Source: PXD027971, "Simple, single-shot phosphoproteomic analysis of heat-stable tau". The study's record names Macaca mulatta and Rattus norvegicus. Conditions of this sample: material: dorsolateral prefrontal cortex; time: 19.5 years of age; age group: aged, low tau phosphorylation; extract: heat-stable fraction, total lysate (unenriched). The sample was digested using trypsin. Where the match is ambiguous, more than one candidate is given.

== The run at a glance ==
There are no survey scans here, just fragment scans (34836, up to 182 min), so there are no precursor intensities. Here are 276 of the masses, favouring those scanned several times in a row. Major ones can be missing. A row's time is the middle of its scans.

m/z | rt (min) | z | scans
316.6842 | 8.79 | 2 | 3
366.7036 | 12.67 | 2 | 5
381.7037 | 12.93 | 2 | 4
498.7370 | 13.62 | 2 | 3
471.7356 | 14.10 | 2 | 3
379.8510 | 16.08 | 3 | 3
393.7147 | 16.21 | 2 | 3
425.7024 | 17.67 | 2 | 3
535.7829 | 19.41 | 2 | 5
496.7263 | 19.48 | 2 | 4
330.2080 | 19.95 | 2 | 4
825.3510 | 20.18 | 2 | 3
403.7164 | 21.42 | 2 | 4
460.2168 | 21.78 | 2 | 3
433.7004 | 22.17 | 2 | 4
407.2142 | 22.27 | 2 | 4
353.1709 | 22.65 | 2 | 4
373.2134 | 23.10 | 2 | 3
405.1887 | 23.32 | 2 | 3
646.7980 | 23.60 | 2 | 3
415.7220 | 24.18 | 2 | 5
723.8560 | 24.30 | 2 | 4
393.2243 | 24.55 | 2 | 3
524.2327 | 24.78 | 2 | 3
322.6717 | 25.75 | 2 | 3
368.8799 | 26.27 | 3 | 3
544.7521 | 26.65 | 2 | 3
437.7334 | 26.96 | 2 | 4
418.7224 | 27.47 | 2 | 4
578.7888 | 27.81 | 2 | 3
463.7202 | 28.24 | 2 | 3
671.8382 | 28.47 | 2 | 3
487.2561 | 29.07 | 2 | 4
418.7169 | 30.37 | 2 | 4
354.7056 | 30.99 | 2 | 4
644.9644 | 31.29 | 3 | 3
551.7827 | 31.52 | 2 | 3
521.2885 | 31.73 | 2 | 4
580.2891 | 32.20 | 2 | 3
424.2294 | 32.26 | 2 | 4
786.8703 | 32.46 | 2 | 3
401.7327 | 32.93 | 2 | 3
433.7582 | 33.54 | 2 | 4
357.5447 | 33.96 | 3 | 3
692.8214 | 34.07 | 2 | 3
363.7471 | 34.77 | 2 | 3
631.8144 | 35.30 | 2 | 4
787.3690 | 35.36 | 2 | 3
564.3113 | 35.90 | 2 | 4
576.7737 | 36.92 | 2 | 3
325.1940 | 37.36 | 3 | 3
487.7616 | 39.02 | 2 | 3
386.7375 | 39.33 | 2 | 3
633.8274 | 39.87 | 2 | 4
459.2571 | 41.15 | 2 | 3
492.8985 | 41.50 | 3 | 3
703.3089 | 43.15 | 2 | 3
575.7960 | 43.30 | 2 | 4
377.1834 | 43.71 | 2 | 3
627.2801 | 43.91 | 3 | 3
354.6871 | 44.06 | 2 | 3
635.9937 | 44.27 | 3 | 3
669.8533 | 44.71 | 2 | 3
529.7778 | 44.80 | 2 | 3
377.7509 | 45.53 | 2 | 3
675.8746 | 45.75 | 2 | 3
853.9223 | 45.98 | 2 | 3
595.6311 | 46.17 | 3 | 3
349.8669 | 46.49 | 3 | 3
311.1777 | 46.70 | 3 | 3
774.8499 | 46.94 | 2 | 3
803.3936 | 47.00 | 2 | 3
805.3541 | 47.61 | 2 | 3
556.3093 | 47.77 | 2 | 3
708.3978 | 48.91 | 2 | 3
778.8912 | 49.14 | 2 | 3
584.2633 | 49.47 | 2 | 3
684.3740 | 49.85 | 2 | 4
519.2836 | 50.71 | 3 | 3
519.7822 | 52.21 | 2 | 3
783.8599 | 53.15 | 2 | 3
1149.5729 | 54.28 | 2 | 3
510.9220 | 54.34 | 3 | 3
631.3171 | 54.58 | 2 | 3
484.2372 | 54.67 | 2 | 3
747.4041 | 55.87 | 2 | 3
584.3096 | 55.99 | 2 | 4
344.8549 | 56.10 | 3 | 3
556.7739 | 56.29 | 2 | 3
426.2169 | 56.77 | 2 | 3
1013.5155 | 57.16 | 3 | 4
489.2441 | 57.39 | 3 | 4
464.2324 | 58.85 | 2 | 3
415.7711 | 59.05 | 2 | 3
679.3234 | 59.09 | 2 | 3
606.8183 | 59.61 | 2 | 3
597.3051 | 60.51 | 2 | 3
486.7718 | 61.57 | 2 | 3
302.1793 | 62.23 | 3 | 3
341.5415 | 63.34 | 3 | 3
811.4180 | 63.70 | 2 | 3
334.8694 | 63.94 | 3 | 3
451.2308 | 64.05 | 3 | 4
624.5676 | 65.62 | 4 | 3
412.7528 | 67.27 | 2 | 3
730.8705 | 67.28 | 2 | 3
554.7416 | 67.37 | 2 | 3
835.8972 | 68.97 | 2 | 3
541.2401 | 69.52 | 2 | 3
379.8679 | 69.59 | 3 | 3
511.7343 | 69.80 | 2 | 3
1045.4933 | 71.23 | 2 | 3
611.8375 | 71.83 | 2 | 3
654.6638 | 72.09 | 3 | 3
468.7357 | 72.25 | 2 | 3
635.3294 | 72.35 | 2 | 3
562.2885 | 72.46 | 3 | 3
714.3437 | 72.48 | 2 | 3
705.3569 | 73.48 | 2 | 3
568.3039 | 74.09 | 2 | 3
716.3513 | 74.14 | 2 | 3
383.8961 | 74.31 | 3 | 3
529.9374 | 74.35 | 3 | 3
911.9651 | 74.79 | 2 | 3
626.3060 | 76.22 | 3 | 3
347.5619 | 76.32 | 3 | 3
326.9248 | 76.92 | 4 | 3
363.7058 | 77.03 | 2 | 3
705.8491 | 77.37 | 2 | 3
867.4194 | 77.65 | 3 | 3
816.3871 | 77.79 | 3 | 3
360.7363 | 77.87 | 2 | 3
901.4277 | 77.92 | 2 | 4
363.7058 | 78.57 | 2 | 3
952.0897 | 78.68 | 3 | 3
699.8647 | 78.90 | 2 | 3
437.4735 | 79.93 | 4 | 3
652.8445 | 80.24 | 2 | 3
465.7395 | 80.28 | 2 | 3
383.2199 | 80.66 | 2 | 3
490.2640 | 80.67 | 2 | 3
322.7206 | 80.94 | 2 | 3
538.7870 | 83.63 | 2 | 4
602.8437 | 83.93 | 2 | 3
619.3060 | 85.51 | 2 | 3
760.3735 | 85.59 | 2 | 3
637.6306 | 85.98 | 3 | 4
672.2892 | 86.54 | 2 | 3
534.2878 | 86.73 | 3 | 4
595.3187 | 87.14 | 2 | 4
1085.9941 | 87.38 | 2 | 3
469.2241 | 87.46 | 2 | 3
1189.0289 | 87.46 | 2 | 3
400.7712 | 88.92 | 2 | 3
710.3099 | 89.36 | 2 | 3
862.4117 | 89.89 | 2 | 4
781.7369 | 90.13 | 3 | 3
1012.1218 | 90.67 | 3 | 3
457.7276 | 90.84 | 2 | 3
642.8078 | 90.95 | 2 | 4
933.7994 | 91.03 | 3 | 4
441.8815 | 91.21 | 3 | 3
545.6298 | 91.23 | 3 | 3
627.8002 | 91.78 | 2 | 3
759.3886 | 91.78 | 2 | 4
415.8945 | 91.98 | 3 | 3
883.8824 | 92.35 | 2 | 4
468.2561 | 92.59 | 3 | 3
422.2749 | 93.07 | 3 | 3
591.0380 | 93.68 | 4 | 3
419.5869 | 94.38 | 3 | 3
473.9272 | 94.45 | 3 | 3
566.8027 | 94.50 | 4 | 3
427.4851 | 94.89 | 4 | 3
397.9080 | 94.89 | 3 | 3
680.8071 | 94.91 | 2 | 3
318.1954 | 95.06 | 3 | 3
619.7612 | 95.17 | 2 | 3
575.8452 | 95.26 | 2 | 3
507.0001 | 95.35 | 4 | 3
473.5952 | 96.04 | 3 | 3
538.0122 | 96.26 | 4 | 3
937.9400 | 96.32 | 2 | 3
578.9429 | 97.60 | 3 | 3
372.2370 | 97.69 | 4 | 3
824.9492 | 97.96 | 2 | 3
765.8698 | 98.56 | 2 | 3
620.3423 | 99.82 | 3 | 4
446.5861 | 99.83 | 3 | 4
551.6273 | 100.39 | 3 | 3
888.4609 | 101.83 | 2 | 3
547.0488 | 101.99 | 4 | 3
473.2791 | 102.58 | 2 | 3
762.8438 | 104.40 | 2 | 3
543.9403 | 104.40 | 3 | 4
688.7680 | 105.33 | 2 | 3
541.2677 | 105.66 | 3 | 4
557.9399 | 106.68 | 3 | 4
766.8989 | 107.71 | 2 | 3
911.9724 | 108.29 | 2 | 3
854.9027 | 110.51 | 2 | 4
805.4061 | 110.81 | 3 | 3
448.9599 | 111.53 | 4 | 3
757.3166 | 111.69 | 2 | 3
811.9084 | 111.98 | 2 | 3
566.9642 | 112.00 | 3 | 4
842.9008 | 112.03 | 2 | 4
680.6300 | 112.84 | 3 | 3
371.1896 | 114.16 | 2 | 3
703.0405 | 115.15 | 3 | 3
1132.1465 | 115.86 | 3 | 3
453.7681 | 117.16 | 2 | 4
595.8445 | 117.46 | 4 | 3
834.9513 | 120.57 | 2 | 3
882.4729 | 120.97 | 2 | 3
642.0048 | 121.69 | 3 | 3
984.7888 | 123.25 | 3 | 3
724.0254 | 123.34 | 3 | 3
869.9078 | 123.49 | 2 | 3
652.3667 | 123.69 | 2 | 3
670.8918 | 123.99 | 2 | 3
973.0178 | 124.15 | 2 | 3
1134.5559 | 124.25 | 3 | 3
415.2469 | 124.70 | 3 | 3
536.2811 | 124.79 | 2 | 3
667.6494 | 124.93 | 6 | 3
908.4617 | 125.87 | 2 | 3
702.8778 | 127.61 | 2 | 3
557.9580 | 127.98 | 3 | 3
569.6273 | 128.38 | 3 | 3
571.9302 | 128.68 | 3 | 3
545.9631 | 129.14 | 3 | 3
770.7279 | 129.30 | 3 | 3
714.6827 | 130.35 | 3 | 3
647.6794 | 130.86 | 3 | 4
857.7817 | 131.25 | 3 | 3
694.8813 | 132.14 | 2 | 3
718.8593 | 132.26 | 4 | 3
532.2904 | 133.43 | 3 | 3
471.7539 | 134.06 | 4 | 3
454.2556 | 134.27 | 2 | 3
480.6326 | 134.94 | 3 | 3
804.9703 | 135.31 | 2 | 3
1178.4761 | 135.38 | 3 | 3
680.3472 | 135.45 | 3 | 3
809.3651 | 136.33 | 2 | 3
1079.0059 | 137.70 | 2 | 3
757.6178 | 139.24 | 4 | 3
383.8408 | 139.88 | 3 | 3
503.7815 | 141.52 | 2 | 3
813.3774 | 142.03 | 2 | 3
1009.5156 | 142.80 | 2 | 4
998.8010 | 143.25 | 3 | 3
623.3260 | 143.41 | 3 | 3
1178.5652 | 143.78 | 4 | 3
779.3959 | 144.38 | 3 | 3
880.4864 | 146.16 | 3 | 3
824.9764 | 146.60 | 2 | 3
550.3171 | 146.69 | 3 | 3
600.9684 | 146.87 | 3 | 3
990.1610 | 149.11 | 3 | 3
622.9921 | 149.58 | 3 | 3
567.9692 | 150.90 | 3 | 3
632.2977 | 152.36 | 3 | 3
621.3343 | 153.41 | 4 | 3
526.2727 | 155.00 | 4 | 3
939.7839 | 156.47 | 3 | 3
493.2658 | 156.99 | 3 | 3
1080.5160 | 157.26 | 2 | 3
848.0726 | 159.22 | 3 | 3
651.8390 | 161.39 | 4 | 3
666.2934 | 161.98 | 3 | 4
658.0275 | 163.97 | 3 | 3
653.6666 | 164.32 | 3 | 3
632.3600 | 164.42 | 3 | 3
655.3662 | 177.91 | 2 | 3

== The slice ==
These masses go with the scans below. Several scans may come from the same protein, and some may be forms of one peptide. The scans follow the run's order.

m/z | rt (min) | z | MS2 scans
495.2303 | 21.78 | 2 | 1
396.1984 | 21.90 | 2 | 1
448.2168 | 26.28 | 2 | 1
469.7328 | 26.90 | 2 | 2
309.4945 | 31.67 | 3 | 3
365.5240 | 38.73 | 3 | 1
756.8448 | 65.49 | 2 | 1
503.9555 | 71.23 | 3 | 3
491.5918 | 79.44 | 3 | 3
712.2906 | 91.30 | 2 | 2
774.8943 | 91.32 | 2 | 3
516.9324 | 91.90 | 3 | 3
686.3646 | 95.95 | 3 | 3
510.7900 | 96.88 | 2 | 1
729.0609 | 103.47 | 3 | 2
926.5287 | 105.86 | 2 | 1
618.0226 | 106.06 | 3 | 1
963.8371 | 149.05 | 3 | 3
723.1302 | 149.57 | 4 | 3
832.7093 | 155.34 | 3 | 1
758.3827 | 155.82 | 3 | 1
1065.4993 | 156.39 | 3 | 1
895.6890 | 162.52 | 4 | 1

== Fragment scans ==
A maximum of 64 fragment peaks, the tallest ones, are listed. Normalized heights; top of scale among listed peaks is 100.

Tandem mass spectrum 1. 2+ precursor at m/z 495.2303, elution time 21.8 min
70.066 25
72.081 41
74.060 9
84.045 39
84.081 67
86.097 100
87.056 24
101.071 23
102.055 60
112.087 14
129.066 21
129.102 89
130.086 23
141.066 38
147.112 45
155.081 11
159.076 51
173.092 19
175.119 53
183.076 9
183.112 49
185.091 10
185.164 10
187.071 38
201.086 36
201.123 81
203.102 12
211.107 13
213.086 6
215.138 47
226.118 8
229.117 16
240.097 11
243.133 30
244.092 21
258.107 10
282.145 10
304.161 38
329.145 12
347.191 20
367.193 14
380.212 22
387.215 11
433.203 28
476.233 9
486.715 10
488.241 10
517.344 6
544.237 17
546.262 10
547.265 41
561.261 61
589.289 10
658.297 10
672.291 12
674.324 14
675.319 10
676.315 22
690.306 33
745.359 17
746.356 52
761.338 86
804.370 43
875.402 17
Peptide: EVAEQEER (0.99)
From: Epsin 2 (EPN2, F7H3R9)
Peak identities:
| m/z | ion |
|---|---|
| 72.081 | V immonium |
| 84.045 | E-H2O immonium |
| 101.071 | Q immonium |
| 102.055 | a1 |
| 112.087 | R-NH3 immonium |
| 175.119 | y1 |
| 201.123 | a2 |
| 211.107 | b2-H2O |
| 229.117 | b2 |
| 282.145 | b3-H2O |
| 304.161 | y2 |
| 329.145 | int. AEQ |
| 433.203 | y3 |
| 486.715 | prec-NH3++ |
| 544.237 | y4-NH3 |
| 561.261 | y4 |
| 672.291 | y5-H2O |
| 690.306 | y5 |
| 761.338 | y6 |

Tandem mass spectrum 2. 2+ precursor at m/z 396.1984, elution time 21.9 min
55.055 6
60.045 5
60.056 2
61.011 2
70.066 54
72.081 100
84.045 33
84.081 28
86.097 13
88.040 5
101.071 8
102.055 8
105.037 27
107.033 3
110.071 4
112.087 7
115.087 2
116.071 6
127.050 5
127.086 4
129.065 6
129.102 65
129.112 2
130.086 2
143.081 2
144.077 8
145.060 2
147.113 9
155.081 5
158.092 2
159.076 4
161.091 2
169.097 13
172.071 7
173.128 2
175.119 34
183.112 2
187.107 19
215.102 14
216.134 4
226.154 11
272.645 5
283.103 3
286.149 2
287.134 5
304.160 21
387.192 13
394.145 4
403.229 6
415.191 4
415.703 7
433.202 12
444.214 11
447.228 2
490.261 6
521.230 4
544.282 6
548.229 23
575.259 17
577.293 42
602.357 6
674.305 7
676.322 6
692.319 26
Peptide: VDSSVER (0.99)
From: Protein tyrosine phosphatase receptor type N2 (PTPRN2, F6UWH5)
Peak identities:
| m/z | ion |
|---|---|
| 60.045 | S immonium |
| 72.081 | V immonium |
| 84.045 | E-H2O immonium |
| 88.040 | D immonium |
| 102.055 | E immonium |
| 112.087 | R-NH3 immonium |
| 129.112 | R immonium |
| 158.092 | y1-NH3 |
| 175.119 | y1 |
| 187.107 | a2 |
| 215.102 | b2 |
| 286.149 | y2-H2O |
| 287.134 | y2-NH3 |
| 304.160 | y2 |
| 387.192 | prec-H2O++ |
| 403.229 | y3 |
| 490.261 | y4 |
| 577.293 | y5 |
| 674.305 | y6-H2O |
| 692.319 | y6 |

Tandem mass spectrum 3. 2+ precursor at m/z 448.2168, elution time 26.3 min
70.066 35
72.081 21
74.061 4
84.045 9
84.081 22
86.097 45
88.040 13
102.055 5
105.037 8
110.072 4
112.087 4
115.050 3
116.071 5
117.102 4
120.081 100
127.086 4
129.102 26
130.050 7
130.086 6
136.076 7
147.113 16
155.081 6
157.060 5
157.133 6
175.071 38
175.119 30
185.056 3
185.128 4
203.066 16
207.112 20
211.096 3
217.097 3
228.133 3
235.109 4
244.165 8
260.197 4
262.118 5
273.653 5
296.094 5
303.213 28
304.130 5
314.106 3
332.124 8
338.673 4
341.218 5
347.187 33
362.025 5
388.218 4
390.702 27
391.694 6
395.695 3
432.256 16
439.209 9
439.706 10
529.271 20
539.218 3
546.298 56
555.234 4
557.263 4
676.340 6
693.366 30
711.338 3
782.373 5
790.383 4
Peptide: DSFNEKR (0.99)
From: Reticulon (RTN4, F6UZQ6)
Peak identities:
| m/z | ion |
|---|---|
| 84.045 | E-H2O immonium |
| 84.081 | K-NH3 immonium |
| 88.040 | a1 |
| 102.055 | E immonium |
| 112.087 | R-NH3 immonium |
| 120.081 | F immonium |
| 175.071 | a2 |
| 175.119 | y1 |
| 185.056 | b2-H2O |
| 203.066 | b2 |
| 207.112 | int. SF-CO |
| 217.097 | int. SF-H2O |
| 235.109 | int. SF |
| 262.118 | int. FN |
| 273.653 | y4++ |
| 303.213 | y2 |
| 332.124 | b3-H2O |
| 338.673 | y5-NH3++ |
| 347.187 | y5++ |
| 390.702 | y6++ |
| 432.256 | y3 |
| 439.209 | prec-H2O++ |
| 439.706 | prec-NH3++ |
| 529.271 | y4-NH3 |
| 546.298 | y4 |
| 676.340 | y5-NH3 |
| 693.366 | y5 |

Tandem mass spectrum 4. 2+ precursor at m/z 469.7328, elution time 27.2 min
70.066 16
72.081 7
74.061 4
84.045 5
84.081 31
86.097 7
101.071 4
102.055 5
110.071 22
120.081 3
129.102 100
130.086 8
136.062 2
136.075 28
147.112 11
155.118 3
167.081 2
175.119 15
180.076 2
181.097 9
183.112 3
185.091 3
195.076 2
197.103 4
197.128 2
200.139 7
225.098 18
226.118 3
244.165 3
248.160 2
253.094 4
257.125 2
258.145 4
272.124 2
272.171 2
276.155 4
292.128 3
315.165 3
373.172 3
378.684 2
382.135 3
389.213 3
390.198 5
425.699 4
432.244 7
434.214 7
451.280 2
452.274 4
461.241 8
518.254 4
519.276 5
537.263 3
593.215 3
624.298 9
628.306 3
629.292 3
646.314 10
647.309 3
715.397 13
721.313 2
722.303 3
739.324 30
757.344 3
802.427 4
Peptide: AKDSFNEK (0.99)
From: Reticulon (RTN4, F6UZQ6)
Peak identities:
| m/z | ion |
|---|---|
| 84.045 | E-H2O immonium |
| 84.081 | K-NH3 immonium |
| 102.055 | E immonium |
| 120.081 | F immonium |
| 129.102 | y1-H2O |
| 130.086 | y1-NH3 |
| 147.112 | y1 |
| 183.112 | b2-NH3 |
| 200.139 | b2 |
| 258.145 | y2-H2O |
| 276.155 | y2 |
| 315.165 | b3 |
| 373.172 | y3-NH3 |
| 390.198 | y3 |
| 425.699 | y7-NH3++ |
| 434.214 | y7++ |
| 537.263 | y4 |
| 624.298 | y5 |
| 721.313 | y6-H2O |
| 722.303 | y6-NH3 |
| 739.324 | y6 |
Another precursor seems to contribute: HSPVSPSTK (2+), giving b2 225.098, y2 248.160, y4 432.244, y5 519.276, y7 715.397, y8 802.427

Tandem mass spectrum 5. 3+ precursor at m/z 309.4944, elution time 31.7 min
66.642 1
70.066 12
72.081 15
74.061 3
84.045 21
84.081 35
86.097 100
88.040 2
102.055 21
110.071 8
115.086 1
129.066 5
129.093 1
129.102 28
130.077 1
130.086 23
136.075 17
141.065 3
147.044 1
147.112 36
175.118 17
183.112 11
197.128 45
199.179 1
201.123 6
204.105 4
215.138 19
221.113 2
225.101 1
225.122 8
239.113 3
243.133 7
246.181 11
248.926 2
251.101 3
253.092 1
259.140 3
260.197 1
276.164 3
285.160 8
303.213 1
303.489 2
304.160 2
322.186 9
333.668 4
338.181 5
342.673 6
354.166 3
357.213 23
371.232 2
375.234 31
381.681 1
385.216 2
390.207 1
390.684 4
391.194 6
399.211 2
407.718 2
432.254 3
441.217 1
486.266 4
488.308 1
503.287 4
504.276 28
Peptide: ELDHERK (0.99)
From: Tropomyosin alpha-1 chain isoform 6 (TPM1, H9F3B5)
Peak identities:
| m/z | ion |
|---|---|
| 74.061 | y1++ |
| 84.045 | E-H2O immonium |
| 84.081 | K-NH3 immonium |
| 86.097 | L/I immonium |
| 88.040 | D immonium |
| 102.055 | a1 |
| 110.071 | H immonium |
| 129.102 | y1-H2O |
| 130.086 | y1-NH3 |
| 147.112 | y1 |
| 215.138 | a2 |
| 225.122 | b2-H2O |
| 243.133 | b2 |
| 253.092 | int. DH |
| 285.160 | y4++ |
| 303.213 | y2 |
| 303.489 | prec-H2O+++ |
| 333.668 | y5-H2O++ |
| 342.673 | y5++ |
| 381.681 | b6-H2O++ |
| 390.207 | y6-H2O++ |
| 390.684 | b6++ |
| 399.211 | y6++ |
| 432.254 | y3 |

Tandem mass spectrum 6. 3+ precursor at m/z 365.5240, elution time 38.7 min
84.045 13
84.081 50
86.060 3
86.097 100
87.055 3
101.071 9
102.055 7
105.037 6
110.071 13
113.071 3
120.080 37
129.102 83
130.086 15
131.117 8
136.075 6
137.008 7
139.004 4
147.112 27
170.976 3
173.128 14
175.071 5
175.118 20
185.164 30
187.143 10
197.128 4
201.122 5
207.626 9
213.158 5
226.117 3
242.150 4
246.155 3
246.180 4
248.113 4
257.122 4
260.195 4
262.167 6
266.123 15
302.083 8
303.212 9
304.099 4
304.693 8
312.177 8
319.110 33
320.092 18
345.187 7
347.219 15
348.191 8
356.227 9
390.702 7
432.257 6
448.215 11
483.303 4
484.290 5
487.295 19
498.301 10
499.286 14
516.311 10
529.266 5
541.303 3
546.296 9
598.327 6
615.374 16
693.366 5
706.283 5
Against scan 4, the neutral mass is about 156.10 Da heavier. Moved by the same mass: that scan's y1 to 303.212 (y2 here), y2 to 432.257 (y3 here), y3 to 546.296 (y4 here), y4 to 693.366 (y5 here).
Peptide: AKDSFNEKR (0.90)
From: Reticulon (RTN4, F6UZQ6)
Peak identities:
| m/z | ion |
|---|---|
| 84.045 | E-H2O immonium |
| 84.081 | K-NH3 immonium |
| 87.055 | N immonium |
| 102.055 | E immonium |
| 120.080 | F immonium |
| 175.118 | y1 |
| 207.626 | y3-H2O++ |
| 303.212 | y2 |
| 390.702 | y6++ |
| 432.257 | y3 |
| 448.215 | y7++ |
| 529.266 | y4-NH3 |
| 546.296 | y4 |
| 693.366 | y5 |

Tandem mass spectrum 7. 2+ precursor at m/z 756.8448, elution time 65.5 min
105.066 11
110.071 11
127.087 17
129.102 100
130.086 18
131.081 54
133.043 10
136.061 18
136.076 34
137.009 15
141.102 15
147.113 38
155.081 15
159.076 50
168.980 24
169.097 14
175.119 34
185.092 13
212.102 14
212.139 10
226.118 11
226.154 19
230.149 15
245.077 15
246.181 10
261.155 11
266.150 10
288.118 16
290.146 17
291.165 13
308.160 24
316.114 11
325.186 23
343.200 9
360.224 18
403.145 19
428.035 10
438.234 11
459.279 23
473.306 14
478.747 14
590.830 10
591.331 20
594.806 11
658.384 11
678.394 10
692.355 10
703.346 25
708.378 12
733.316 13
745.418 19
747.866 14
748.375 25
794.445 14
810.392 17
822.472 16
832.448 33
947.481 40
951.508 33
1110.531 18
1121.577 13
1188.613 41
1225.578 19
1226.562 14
Peptide: SAEDYN[Deamidated]SSNALNVK (0.99)
From: non-specific serine/threonine protein kinase (PAK1, F6XUP1)
Peak identities:
| m/z | ion |
|---|---|
| 129.102 | y1-H2O |
| 130.086 | y1-NH3 |
| 131.081 | a2 |
| 136.076 | Y immonium |
| 147.113 | y1 |
| 159.076 | b2 |
| 246.181 | y2 |
| 288.118 | b3 |
| 316.114 | int. AED |
| 343.200 | y3-NH3 |
| 360.224 | y3 |
| 403.145 | b4 |
| 473.306 | y4 |
| 658.384 | y6 |
| 745.418 | y7 |
| 832.448 | y8 |
| 947.481 | y9 |
| 1110.531 | y10 |
| 1225.578 | y11 |

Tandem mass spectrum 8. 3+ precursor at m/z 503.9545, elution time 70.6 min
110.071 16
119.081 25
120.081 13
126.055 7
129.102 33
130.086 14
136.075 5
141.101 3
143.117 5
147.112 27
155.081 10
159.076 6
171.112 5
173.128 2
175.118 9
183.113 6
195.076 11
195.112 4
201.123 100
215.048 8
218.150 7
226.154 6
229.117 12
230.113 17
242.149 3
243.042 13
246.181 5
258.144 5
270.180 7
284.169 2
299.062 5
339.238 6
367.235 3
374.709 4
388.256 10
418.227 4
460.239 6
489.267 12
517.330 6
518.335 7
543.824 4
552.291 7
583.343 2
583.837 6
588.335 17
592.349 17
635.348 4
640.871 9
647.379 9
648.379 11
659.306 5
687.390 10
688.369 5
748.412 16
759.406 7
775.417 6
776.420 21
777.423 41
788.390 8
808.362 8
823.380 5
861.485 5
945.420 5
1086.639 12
Peptide: TQPPPKLPVGPNHK (0.99)
From: NADH dehydrogenase [ubiquinone] 1 alpha subcomplex subunit 7 (EGK_10039, A0A8J8XV89)
Peak identities:
| m/z | ion |
|---|---|
| 110.071 | H immonium |
| 129.102 | y1-H2O |
| 130.086 | y1-NH3 |
| 147.112 | y1 |
| 230.113 | b2 |
| 284.169 | y2 |
| 339.238 | int. PKL |
| 367.235 | int. LPVG |
| 374.709 | y7++ |
| 543.824 | y10++ |
| 552.291 | y5 |
| 583.837 | y11-NH3++ |
| 592.349 | y11++ |
| 640.871 | y12++ |
| 748.412 | y7 |
| 861.485 | y8 |
| 1086.639 | y10 |

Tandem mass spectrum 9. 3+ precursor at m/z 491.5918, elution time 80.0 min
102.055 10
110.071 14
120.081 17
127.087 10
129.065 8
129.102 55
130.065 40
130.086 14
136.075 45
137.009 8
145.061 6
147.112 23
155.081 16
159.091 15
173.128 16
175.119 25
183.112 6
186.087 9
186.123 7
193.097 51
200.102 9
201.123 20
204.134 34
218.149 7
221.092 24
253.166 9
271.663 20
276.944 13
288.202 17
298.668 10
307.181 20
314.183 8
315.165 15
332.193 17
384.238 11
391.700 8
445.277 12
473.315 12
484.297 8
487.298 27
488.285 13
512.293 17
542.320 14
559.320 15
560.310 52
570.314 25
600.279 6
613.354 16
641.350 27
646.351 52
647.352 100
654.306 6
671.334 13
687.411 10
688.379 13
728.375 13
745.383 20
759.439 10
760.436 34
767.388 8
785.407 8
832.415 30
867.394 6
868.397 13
Peptide: LRNWASGQDLQGK (0.99)
From: NADH dehydrogenase [ubiquinone] 1 alpha subcomplex subunit 7 (EGK_10039, A0A8J8XV89)
Peak identities:
| m/z | ion |
|---|---|
| 127.087 | b2-NH3++ |
| 129.102 | y1-H2O |
| 130.086 | y1-NH3 |
| 147.112 | y1 |
| 159.091 | W immonium |
| 186.123 | y2-H2O |
| 204.134 | y2 |
| 253.166 | b2-NH3 |
| 314.183 | y3-H2O |
| 315.165 | y3-NH3 |
| 332.193 | y3 |
| 384.238 | b3 |
| 445.277 | y4 |
| 542.320 | a4 |
| 560.310 | y5 |
| 570.314 | b4 |
| 613.354 | a5 |
| 641.350 | b5 |
| 671.334 | y6-NH3 |
| 728.375 | b6 |
| 745.383 | y7 |
| 767.388 | b7-H2O |
| 785.407 | b7 |
| 832.415 | y8 |

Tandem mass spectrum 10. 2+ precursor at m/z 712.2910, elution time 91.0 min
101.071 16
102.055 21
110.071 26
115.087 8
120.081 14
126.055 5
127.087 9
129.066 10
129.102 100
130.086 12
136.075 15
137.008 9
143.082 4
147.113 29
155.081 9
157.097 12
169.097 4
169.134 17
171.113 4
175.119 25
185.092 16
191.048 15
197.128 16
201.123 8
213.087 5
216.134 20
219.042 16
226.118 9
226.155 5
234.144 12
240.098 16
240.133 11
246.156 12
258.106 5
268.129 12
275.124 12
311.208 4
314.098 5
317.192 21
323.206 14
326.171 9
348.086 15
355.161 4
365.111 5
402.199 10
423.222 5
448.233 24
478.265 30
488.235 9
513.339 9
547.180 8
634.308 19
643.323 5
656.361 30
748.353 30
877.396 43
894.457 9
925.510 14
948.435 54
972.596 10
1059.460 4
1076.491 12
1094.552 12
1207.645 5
Peptide: not identified

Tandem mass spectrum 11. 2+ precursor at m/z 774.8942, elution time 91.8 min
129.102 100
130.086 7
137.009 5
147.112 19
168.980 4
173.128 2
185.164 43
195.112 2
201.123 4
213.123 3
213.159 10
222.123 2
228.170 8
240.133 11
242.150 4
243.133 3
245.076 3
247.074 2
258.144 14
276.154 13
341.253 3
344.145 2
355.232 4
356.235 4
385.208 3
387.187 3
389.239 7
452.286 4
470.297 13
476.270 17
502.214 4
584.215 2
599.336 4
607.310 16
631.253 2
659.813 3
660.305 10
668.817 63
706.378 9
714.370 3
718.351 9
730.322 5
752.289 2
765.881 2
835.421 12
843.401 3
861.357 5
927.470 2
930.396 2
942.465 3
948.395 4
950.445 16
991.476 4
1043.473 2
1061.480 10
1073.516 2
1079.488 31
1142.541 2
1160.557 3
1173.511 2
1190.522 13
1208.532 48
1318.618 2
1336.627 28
Peptide: LVKEEDEVMSLEK (0.99)
From: Reticulon (RTN4, F6UZQ6)
Peak identities:
| m/z | ion |
|---|---|
| 129.102 | y1-H2O |
| 130.086 | y1-NH3 |
| 147.112 | y1 |
| 173.128 | int. SL-CO |
| 185.164 | a2 |
| 201.123 | int. SL |
| 213.159 | b2 |
| 228.170 | int. VK |
| 243.133 | int. LE |
| 245.076 | int. ED |
| 258.144 | y2-H2O |
| 276.154 | y2 |
| 341.253 | b3 |
| 344.145 | int. DEV |
| 387.187 | int. KEE |
| 389.239 | y3 |
| 452.286 | b4-H2O |
| 470.297 | b4 |
| 476.270 | y4 |
| 502.214 | int. KEED |
| 599.336 | b5 |
| 607.310 | y5 |
| 659.813 | y11-H2O++ |
| 660.305 | y11-NH3++ |
| 668.817 | y11++ |
| 706.378 | y6 |
| 714.370 | b6 |
| 718.351 | y12++ |
| 765.881 | prec-H2O++ |
| 835.421 | y7 |
| 843.401 | b7 |
| 950.445 | y8 |
| 1061.480 | y9-H2O |
| 1073.516 | b9 |
| 1079.488 | y9 |
| 1142.541 | b10-H2O |
| 1160.557 | b10 |
| 1190.522 | y10-H2O |
| 1208.532 | y10 |
| 1318.618 | y11-H2O |
| 1336.627 | y11 |

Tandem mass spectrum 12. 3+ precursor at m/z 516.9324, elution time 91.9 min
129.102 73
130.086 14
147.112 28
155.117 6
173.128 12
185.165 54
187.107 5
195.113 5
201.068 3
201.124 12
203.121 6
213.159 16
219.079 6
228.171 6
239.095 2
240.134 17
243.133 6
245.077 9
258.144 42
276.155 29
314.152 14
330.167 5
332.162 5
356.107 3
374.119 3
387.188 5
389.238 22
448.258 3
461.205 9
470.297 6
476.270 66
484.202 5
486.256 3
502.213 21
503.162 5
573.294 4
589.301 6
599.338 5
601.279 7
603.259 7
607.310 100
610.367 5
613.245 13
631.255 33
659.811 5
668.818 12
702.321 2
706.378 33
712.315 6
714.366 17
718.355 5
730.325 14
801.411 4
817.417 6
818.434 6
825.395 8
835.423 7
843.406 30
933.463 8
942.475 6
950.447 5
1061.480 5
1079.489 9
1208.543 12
Same neutral mass as scan 11, in a different charge state and at about the same time. Shared peaks include scan 11's y5, y6, y7, y8, y9, y10, y11++ and y12++.
Peptide: LVKEEDEVMSLEK (0.99)
From: Reticulon (RTN4, F6UZQ6)
Peak identities:
| m/z | ion |
|---|---|
| 129.102 | y1-H2O |
| 130.086 | y1-NH3 |
| 147.112 | y1 |
| 173.128 | int. SL-CO |
| 185.165 | a2 |
| 201.068 | int. MS-H2O |
| 201.124 | int. SL |
| 213.159 | b2 |
| 219.079 | int. MS |
| 228.171 | int. VK |
| 243.133 | int. LE |
| 245.077 | int. ED |
| 258.144 | y2-H2O |
| 276.155 | y2 |
| 314.152 | int. MSL-H2O |
| 330.167 | int. SLE |
| 332.162 | int. MSL |
| 356.107 | int. EED-H2O |
| 374.119 | int. EED |
| 387.188 | int. KEE |
| 389.238 | y3 |
| 461.205 | int. MSLE |
| 470.297 | b4 |
| 476.270 | y4 |
| 486.256 | int. VKEE |
| 502.213 | int. KEED |
| 503.162 | int. EEDE |
| 589.301 | y5-H2O |
| 599.338 | b5 |
| 607.310 | y5 |
| 659.811 | y11-H2O++ |
| 668.818 | y11++ |
| 706.378 | y6 |
| 714.366 | b6 |
| 718.355 | y12++ |
| 817.417 | y7-H2O |
| 825.395 | b7-H2O |
| 835.423 | y7 |
| 843.406 | b7 |
| 942.475 | b8 |
| 950.447 | y8 |
| 1061.480 | y9-H2O |
| 1079.489 | y9 |
| 1208.543 | y10 |

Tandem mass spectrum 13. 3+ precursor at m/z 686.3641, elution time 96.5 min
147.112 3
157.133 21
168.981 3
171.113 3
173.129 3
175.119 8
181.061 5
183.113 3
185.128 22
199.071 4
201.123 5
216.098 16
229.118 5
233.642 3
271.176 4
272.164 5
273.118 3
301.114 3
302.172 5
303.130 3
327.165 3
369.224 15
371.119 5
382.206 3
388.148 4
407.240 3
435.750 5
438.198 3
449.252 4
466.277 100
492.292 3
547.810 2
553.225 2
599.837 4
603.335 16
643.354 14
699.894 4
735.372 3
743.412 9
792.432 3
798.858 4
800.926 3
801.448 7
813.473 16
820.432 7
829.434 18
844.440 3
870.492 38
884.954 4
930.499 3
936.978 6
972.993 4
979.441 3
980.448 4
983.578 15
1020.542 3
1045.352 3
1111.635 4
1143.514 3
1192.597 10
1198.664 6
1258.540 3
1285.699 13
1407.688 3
Peptide: LASQGDSISSQLGPIHPPPR (0.99)
From: Far upstream element-binding protein 2 (KHSRP, F7G3Z1)
Peak identities:
| m/z | ion |
|---|---|
| 157.133 | a2 |
| 171.113 | int. LG |
| 173.129 | int. SI-CO |
| 175.119 | y1 |
| 183.113 | int. SI-H2O |
| 185.128 | b2 |
| 201.123 | int. SI |
| 216.098 | int. SQ |
| 233.642 | y4++ |
| 272.164 | b3 |
| 273.118 | int. SQG |
| 301.114 | int. QGD |
| 302.172 | y5++ |
| 303.130 | int. SSQ |
| 369.224 | y3 |
| 382.206 | b4-H2O |
| 388.148 | int. SQGD |
| 407.240 | y7++ |
| 435.750 | y8++ |
| 449.252 | y4-NH3 |
| 466.277 | y4 |
| 492.292 | y9++ |
| 547.810 | y10-NH3++ |
| 599.837 | y11++ |
| 603.335 | y5 |
| 643.354 | y12++ |
| 699.894 | y13++ |
| 743.412 | y14++ |
| 800.926 | y15++ |
| 813.473 | y7 |
| 820.432 | y16-H2O++ |
| 829.434 | y16++ |
| 870.492 | y8 |
| 884.954 | b18-NH3++ |
| 936.978 | y18++ |
| 983.578 | y9 |
| 1111.635 | y10 |
| 1198.664 | y11 |
| 1285.699 | y12 |

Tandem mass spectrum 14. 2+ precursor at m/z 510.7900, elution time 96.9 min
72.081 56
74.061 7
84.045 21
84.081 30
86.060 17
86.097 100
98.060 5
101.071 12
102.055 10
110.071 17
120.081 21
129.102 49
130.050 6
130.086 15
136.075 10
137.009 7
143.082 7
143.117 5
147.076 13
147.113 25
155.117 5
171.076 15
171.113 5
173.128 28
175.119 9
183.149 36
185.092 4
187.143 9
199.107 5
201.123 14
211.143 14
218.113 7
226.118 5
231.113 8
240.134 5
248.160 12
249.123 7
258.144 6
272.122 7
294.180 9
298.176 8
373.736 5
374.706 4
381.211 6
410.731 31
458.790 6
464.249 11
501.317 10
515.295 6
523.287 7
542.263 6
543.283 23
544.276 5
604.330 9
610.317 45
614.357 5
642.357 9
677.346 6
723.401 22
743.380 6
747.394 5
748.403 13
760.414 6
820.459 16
Peptide: LSPLSAASFK (0.99)
From: Reticulon (RTN4, F6UZQ6)
Peak identities:
| m/z | ion |
|---|---|
| 84.081 | K-NH3 immonium |
| 86.097 | L/I immonium |
| 120.081 | F immonium |
| 129.102 | y1-H2O |
| 130.086 | y1-NH3 |
| 147.113 | y1 |
| 173.128 | a2 |
| 201.123 | b2 |
| 294.180 | y2 |
| 298.176 | b3 |
| 381.211 | y3 |
| 410.731 | y8++ |
| 523.287 | y5 |
| 610.317 | y6 |
| 723.401 | y7 |
| 820.459 | y8 |

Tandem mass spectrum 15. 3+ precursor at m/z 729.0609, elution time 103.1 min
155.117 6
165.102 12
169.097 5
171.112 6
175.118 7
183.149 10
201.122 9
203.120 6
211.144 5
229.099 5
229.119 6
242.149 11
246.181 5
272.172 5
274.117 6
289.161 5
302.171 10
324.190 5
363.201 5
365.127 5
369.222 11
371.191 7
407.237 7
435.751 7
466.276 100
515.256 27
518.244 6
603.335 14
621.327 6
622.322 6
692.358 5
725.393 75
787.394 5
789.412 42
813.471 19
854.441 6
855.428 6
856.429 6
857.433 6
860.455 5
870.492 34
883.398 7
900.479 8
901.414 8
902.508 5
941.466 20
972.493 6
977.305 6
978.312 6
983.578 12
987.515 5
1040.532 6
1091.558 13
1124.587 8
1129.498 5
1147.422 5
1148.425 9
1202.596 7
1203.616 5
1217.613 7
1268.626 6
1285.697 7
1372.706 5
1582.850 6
Relative to scan 13, the neutral mass is about 128.09 Da heavier. Recurring here: scan 13's y5, y5++, y7, y7++, y8, y8++, y9 and y12.
Peptide: KLASQGDSISSQLGPIHPPPR (0.99)
From: Far upstream element-binding protein 2 (KHSRP, F7G3Z1)
Peak identities:
| m/z | ion |
|---|---|
| 175.118 | y1 |
| 272.172 | y2 |
| 302.171 | y5++ |
| 369.222 | y3 |
| 407.237 | y7++ |
| 435.751 | y8++ |
| 466.276 | y4 |
| 603.335 | y5 |
| 787.394 | b8 |
| 813.471 | y7 |
| 860.455 | b17++ |
| 870.492 | y8 |
| 900.479 | b9 |
| 972.493 | y19++ |
| 983.578 | y9 |
| 987.515 | b10 |
| 1202.596 | b12 |
| 1285.697 | y12 |
| 1372.706 | b14 |
| 1582.850 | b16 |

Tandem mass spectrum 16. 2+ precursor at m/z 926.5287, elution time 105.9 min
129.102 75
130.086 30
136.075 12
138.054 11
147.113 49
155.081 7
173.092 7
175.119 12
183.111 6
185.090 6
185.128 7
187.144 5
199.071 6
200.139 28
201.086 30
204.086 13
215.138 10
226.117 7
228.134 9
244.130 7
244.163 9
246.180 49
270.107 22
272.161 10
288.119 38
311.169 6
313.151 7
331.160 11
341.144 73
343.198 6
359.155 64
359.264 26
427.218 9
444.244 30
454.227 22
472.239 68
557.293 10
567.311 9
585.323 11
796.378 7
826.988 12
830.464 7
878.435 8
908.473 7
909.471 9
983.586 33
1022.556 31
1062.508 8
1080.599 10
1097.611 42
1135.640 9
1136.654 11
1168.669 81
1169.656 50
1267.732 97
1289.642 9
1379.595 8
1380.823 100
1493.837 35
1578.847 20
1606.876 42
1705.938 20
Peptide: AESAIIVANPREEIIVK (0.99)
From: Reticulon (RTN4, F6UZQ6)
Peak identities:
| m/z | ion |
|---|---|
| 129.102 | y1-H2O |
| 130.086 | y1-NH3 |
| 147.113 | y1 |
| 173.092 | a2 |
| 185.128 | int. AI |
| 201.086 | b2 |
| 246.180 | y2 |
| 270.107 | b3-H2O |
| 272.161 | int. SAI |
| 288.119 | b3 |
| 331.160 | a4 |
| 341.144 | b4-H2O |
| 359.155 | b4 |
| 359.264 | y3 |
| 444.244 | a5 |
| 454.227 | b5-H2O |
| 472.239 | b5 |
| 567.311 | b6-H2O |
| 585.323 | b6 |
| 983.586 | y8 |
| 1080.599 | y9-NH3 |
| 1168.669 | y10 |
| 1267.732 | y11 |
| 1380.823 | y12 |
| 1606.876 | b15 |
| 1705.938 | b16 |

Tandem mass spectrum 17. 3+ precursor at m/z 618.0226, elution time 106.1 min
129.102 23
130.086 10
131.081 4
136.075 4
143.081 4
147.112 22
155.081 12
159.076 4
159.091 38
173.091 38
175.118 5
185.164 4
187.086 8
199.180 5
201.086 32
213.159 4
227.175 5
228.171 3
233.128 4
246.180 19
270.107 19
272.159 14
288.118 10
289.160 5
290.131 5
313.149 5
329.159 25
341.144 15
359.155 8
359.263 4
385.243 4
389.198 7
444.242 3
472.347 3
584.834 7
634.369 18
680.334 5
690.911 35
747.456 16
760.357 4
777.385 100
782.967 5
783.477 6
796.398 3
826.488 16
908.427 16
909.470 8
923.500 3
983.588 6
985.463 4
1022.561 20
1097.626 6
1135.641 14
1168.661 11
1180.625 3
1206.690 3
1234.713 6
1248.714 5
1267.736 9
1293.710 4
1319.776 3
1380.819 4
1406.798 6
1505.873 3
Same neutral mass as scan 16, at another charge and at about the same time. The peaks in common include scan 16's b4, y1, y2, y3, y8, y10, y11 and y12.
Peptide: AESAIIVANPREEIIVK (0.99)
From: Reticulon (RTN4, F6UZQ6)
Peak identities:
| m/z | ion |
|---|---|
| 129.102 | y1-H2O |
| 130.086 | y1-NH3 |
| 131.081 | int. SA-CO |
| 147.112 | y1 |
| 159.076 | int. SA |
| 173.091 | a2 |
| 185.164 | int. IV-CO |
| 199.180 | int. II-CO |
| 201.086 | b2 |
| 213.159 | int. IV |
| 227.175 | int. II |
| 228.171 | y2-H2O |
| 246.180 | y2 |
| 270.107 | b3-H2O |
| 272.159 | int. SAI |
| 288.118 | b3 |
| 341.144 | b4-H2O |
| 359.155 | b4 |
| 359.263 | y3 |
| 385.243 | int. SAII |
| 472.347 | y4 |
| 584.834 | y10++ |
| 634.369 | y11++ |
| 690.911 | y12++ |
| 747.456 | y13++ |
| 782.967 | y14++ |
| 826.488 | y15++ |
| 983.588 | y8 |
| 1097.626 | y9 |
| 1168.661 | y10 |
| 1267.736 | y11 |
| 1380.819 | y12 |

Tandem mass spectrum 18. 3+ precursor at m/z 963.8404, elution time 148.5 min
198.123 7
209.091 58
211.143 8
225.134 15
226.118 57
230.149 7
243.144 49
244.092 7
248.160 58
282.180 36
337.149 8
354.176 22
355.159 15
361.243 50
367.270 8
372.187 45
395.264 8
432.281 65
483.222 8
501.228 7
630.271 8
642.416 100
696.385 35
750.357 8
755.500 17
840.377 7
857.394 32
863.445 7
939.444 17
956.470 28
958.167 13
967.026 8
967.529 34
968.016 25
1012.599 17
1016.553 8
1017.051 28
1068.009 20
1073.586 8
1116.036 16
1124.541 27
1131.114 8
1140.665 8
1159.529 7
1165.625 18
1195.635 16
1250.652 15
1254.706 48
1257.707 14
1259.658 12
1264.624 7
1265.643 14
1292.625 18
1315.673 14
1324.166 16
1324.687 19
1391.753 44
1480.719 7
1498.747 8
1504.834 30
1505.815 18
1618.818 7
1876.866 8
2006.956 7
Peptide: NKEEENLVSN[Deamidated]NILHNQQELPIALTK (0.55); NKEEENLVSNN[Deamidated]ILHNQQELPIALTK (0.40)
Localization is not certain.
From: Reticulon (RTN4, F6UZQ6)
Peak identities, taking the likeliest candidate:
| m/z | ion |
|---|---|
| 211.143 | int. LP |
| 225.134 | b2-H2O |
| 226.118 | b2-NH3 |
| 230.149 | y2-H2O |
| 243.144 | b2 |
| 244.092 | int. EN |
| 248.160 | y2 |
| 282.180 | int. PIA |
| 354.176 | b3-H2O |
| 355.159 | b3-NH3 |
| 361.243 | y3 |
| 372.187 | b3 |
| 395.264 | int. LPIA |
| 432.281 | y4 |
| 483.222 | b4-H2O |
| 501.228 | b4 |
| 630.271 | b5 |
| 642.416 | y6 |
| 696.385 | y12++ |
| 755.500 | y7 |
| 840.377 | b7-NH3 |
| 857.394 | b7 |
| 939.444 | b16++ |
| 956.470 | b8 |
| 958.167 | prec-NH3+++ |
| 967.529 | y17++ |
| 1012.599 | y9 |
| 1017.051 | y18++ |
| 1068.009 | b18++ |
| 1073.586 | y19++ |
| 1116.036 | b19-NH3++ |
| 1124.541 | b19++ |
| 1140.665 | y10 |
| 1250.652 | y22-H2O++ |
| 1254.706 | y11 |
| 1259.658 | y22++ |
| 1315.673 | y23-NH3++ |
| 1324.166 | y23++ |
| 1391.753 | y12 |
| 1480.719 | b13-H2O |
| 1498.747 | b13 |
| 1504.834 | y13 |

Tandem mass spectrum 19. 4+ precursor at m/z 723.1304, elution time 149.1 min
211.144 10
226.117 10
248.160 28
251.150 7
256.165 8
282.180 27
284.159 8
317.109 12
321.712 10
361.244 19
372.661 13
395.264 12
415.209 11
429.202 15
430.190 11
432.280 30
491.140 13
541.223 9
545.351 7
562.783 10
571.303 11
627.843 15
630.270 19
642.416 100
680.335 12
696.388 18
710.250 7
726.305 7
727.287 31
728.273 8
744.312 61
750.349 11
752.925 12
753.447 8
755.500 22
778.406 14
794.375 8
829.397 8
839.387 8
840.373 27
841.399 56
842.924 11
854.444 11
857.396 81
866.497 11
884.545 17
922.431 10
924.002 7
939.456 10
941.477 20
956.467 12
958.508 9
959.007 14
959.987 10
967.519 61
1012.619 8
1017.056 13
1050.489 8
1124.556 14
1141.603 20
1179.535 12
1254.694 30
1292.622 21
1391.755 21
Peptide: NKEEENLVSN[Deamidated]NILHNQQELPIALTK (0.75); NKEEENLVSNN[Deamidated]ILHNQQELPIALTK (0.20)
Localization is not certain.
From: Reticulon (RTN4, F6UZQ6)
Peak identities, taking the likeliest candidate:
| m/z | ion |
|---|---|
| 211.144 | int. LP |
| 226.117 | b2-NH3 |
| 248.160 | y2 |
| 251.150 | int. LH |
| 282.180 | int. PIA |
| 317.109 | int. SN[Deamidated]N |
| 321.712 | y6++ |
| 361.244 | y3 |
| 372.661 | b6++ |
| 395.264 | int. LPIA |
| 429.202 | b7++ |
| 430.190 | int. SN[Deamidated]NI |
| 432.280 | y4 |
| 630.270 | b5 |
| 642.416 | y6 |
| 696.388 | y12++ |
| 726.305 | b6-H2O |
| 727.287 | b6-NH3 |
| 744.312 | b6 |
| 752.925 | y13++ |
| 755.500 | y7 |
| 829.397 | a7 |
| 839.387 | b7-H2O |
| 840.373 | b7-NH3 |
| 857.396 | b7 |
| 866.497 | y15++ |
| 884.545 | y8 |
| 924.002 | y16++ |
| 939.456 | b16++ |
| 956.467 | b8 |
| 958.508 | y17-H2O++ |
| 959.007 | y17-NH3++ |
| 967.519 | y17++ |
| 1017.056 | y18++ |
| 1254.694 | y11 |
| 1391.755 | y12 |

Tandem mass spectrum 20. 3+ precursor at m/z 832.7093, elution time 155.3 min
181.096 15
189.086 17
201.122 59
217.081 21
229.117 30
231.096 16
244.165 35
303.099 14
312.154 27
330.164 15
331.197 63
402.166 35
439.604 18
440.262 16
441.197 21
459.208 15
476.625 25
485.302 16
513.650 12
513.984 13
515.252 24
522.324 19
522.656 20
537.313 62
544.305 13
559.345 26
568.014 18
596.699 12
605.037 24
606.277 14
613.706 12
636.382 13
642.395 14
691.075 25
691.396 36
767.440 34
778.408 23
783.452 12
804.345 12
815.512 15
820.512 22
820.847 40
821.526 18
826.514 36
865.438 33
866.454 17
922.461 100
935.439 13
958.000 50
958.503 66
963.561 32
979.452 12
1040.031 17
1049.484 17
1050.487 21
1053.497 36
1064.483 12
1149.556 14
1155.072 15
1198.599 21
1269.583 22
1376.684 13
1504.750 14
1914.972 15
Peptide: DLTEFSELEYSEMGSSFNVSPK (0.99)
From: Reticulon (RTN4, F6UZQ6)
Peak identities:
| m/z | ion |
|---|---|
| 201.122 | a2 |
| 229.117 | b2 |
| 244.165 | y2 |
| 312.154 | b3-H2O |
| 330.164 | b3 |
| 331.197 | y3 |
| 441.197 | b4-H2O |
| 459.208 | b4 |
| 544.305 | y5 |
| 606.277 | b5 |
| 778.408 | y7 |
| 804.345 | b7-H2O |
| 865.438 | y8 |
| 922.461 | y9 |
| 935.439 | b8 |
| 1053.497 | y10 |
| 1064.483 | b9 |
| 1269.583 | y12 |

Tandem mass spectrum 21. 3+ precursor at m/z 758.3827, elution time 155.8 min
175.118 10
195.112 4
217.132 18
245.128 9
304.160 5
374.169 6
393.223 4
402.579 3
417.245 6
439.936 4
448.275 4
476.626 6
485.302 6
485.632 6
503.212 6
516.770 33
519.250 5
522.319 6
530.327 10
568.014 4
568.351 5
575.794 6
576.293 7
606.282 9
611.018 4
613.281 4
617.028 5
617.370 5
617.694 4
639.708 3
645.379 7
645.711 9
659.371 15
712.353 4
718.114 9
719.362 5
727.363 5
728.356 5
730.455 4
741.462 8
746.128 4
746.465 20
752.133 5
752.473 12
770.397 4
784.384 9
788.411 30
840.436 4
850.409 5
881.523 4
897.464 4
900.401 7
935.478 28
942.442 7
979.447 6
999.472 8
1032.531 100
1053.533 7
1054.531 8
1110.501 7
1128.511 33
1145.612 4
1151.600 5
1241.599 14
Peptide: ADGTGPTKGDVEIPFEEILER (0.99)
From: Wolframin (WFS1, I0FUW2)
Peak identities:
| m/z | ion |
|---|---|
| 175.118 | y1 |
| 217.132 | int. PF-CO |
| 245.128 | int. PF |
| 304.160 | y2 |
| 374.169 | int. PFE |
| 417.245 | y3 |
| 503.212 | int. PFEE |
| 516.770 | y8++ |
| 530.327 | y4 |
| 659.371 | y5 |
| 728.356 | b8 |
| 770.397 | y6-H2O |
| 788.411 | y6 |
| 900.401 | b10 |
| 935.478 | y7 |
| 999.472 | b11 |
| 1032.531 | y8 |
| 1110.501 | b12-H2O |
| 1128.511 | b12 |
| 1145.612 | y9 |
| 1241.599 | b13 |
Another precursor seems to contribute: VLSKPAEGVVSEVEMLSSQER (3+), giving y4 519.250, y5 606.282, y6 719.362, y7 850.409, y8 979.447

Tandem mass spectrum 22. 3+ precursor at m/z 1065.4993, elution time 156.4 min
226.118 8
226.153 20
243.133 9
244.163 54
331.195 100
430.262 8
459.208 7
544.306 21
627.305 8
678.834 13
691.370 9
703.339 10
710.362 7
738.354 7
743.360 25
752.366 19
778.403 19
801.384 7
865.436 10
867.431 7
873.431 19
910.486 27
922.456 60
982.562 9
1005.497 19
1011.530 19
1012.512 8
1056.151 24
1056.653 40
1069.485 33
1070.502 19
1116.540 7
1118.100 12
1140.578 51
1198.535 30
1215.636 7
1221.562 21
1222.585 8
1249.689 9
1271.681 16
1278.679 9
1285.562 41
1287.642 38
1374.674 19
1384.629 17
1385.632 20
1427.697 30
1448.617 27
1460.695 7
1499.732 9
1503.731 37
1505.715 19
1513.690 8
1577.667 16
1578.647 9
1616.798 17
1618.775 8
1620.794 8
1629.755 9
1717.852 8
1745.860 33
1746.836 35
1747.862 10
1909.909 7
Peptide: TPLVDRDLTEFSELEYSEM[Oxidation]GSSFNVSPK selected as M+1 (0.99)
From: Reticulon (RTN4, F6UZQ6)
Peak identities:
| m/z | ion |
|---|---|
| 226.153 | y2-H2O |
| 243.133 | int. EL |
| 244.163 | y2 |
| 331.195 | y3 |
| 430.262 | y4 |
| 459.208 | int. DLTE |
| 544.306 | y5 |
| 678.834 | b12-H2O++ |
| 691.370 | y6 |
| 743.360 | b13-H2O++ |
| 752.366 | b13++ |
| 778.403 | y7 |
| 865.436 | y8 |
| 873.431 | b15++ |
| 910.486 | b8 |
| 922.456 | y9 |
| 1005.497 | y10-CH4SO |
| 1011.530 | b9 |
| 1069.485 | y10 |
| 1140.578 | b10 |
| 1198.535 | y11 |
| 1221.562 | y12-CH4SO |
| 1285.562 | y12 |
| 1287.642 | b11 |
| 1374.674 | b12 |
| 1384.629 | y13-CH4SO |
| 1385.632 | y13-CH4SO 13C |
| 1448.617 | y13 |
| 1503.731 | b13 |
| 1577.667 | y14 |
| 1616.798 | b14 |
| 1717.852 | a15 |
| 1745.860 | b15 |

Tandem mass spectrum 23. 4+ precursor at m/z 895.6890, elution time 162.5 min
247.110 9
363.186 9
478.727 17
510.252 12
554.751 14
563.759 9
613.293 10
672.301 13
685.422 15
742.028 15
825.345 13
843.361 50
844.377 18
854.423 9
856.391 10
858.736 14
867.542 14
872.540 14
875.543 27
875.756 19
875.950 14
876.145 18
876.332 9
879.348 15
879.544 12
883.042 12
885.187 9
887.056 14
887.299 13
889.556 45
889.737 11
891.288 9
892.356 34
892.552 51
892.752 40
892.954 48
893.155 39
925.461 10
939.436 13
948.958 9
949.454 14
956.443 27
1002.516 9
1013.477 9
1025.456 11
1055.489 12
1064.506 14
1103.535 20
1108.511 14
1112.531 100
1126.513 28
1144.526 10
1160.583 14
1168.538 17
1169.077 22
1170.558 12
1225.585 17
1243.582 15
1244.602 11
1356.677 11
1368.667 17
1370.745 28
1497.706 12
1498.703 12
Peptide: EHEYLGNLSTVLPTEGTLQETVNEASKEFSEK (0.90)
From: Reticulon (RTN4, F6UZQ6)
Peak identities:
| m/z | ion |
|---|---|
| 363.186 | y3 |
| 478.727 | b8++ |
| 510.252 | y4 |
| 563.759 | b10-H2O++ |
| 613.293 | b11-H2O++ |
| 672.301 | b5 |
| 742.028 | y20+++ |
| 825.345 | b7-H2O |
| 843.361 | b7 |
| 854.423 | y7 |
| 925.461 | y8 |
| 948.958 | y17++ |
| 949.454 | y17++ 13C |
| 956.443 | b8 |
| 1013.477 | y18++ |
| 1025.456 | b9-H2O |
| 1055.489 | y19-NH3++ |
| 1103.535 | y20-H2O++ |
| 1112.531 | y20++ |
| 1126.513 | b10-H2O |
| 1144.526 | b10 |
| 1168.538 | y10 |
| 1169.077 | y21++ |
| 1225.585 | b11-H2O |
| 1243.582 | b11 |
| 1356.677 | b12 |
| 1368.667 | y12 |
| 1497.706 | y13 |
| 1498.703 | y13 13C |

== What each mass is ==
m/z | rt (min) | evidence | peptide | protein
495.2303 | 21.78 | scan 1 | EVAEQEER | EPN2
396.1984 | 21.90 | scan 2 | VDSSVER | PTPRN2
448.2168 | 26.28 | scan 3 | DSFNEKR | RTN4
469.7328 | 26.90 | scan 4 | AKDSFNEK | RTN4
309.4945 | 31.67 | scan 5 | ELDHERK | TPM1
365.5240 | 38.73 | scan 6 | AKDSFNEKR | RTN4
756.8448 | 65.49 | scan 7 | SAEDYN[Deamidated]SSNALNVK | PAK1
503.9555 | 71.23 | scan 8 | TQPPPKLPVGPNHK | NADH dehydrogenase [ubiquinone] 1 alpha subcomplex subunit 7 (A0A8J8XV89)
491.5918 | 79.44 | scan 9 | LRNWASGQDLQGK | NADH dehydrogenase [ubiquinone] 1 alpha subcomplex subunit 7 (A0A8J8XV89)
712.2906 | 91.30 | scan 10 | unknown | -
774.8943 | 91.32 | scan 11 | LVKEEDEVMSLEK | RTN4
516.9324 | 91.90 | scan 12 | LVKEEDEVMSLEK | RTN4
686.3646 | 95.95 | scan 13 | LASQGDSISSQLGPIHPPPR | KHSRP
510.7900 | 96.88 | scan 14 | LSPLSAASFK | RTN4
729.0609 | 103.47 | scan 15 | KLASQGDSISSQLGPIHPPPR | KHSRP
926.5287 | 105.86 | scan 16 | AESAIIVANPREEIIVK | RTN4
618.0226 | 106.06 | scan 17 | AESAIIVANPREEIIVK | RTN4
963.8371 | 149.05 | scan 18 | NKEEENLVSN[Deamidated]NILHNQQELPIALTK (site uncertain) | RTN4
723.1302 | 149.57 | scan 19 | NKEEENLVSN[Deamidated]NILHNQQELPIALTK (site uncertain) | RTN4
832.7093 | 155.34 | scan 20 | DLTEFSELEYSEMGSSFNVSPK | RTN4
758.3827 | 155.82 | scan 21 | ADGTGPTKGDVEIPFEEILER | WFS1
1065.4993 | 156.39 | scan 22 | TPLVDRDLTEFSELEYSEM[Oxidation]GSSFNVSPK selected as M+1 | RTN4
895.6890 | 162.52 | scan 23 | EHEYLGNLSTVLPTEGTLQETVNEASKEFSEK | RTN4

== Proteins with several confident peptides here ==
- Scans 3, 4, 6, 11, 12, 14, 16, 17, 18, 19, 20, 22 and 23: 10 peptides of Reticulon (RTN4, F6UZQ6). These scans cover residues 239-280 and 283-374 of its 1193 residues.
- Scans 8 and 9: 2 peptides of NADH dehydrogenase [ubiquinone] 1 alpha subcomplex subunit 7 (EGK_10039, A0A8J8XV89). These scans cover residues 11-23 and 35-48 of its 113 residues.
- Scans 13 and 15: 2 peptides of Far upstream element-binding protein 2 (KHSRP, F7G3Z1). These scans cover residues 122-142 of its 711 residues.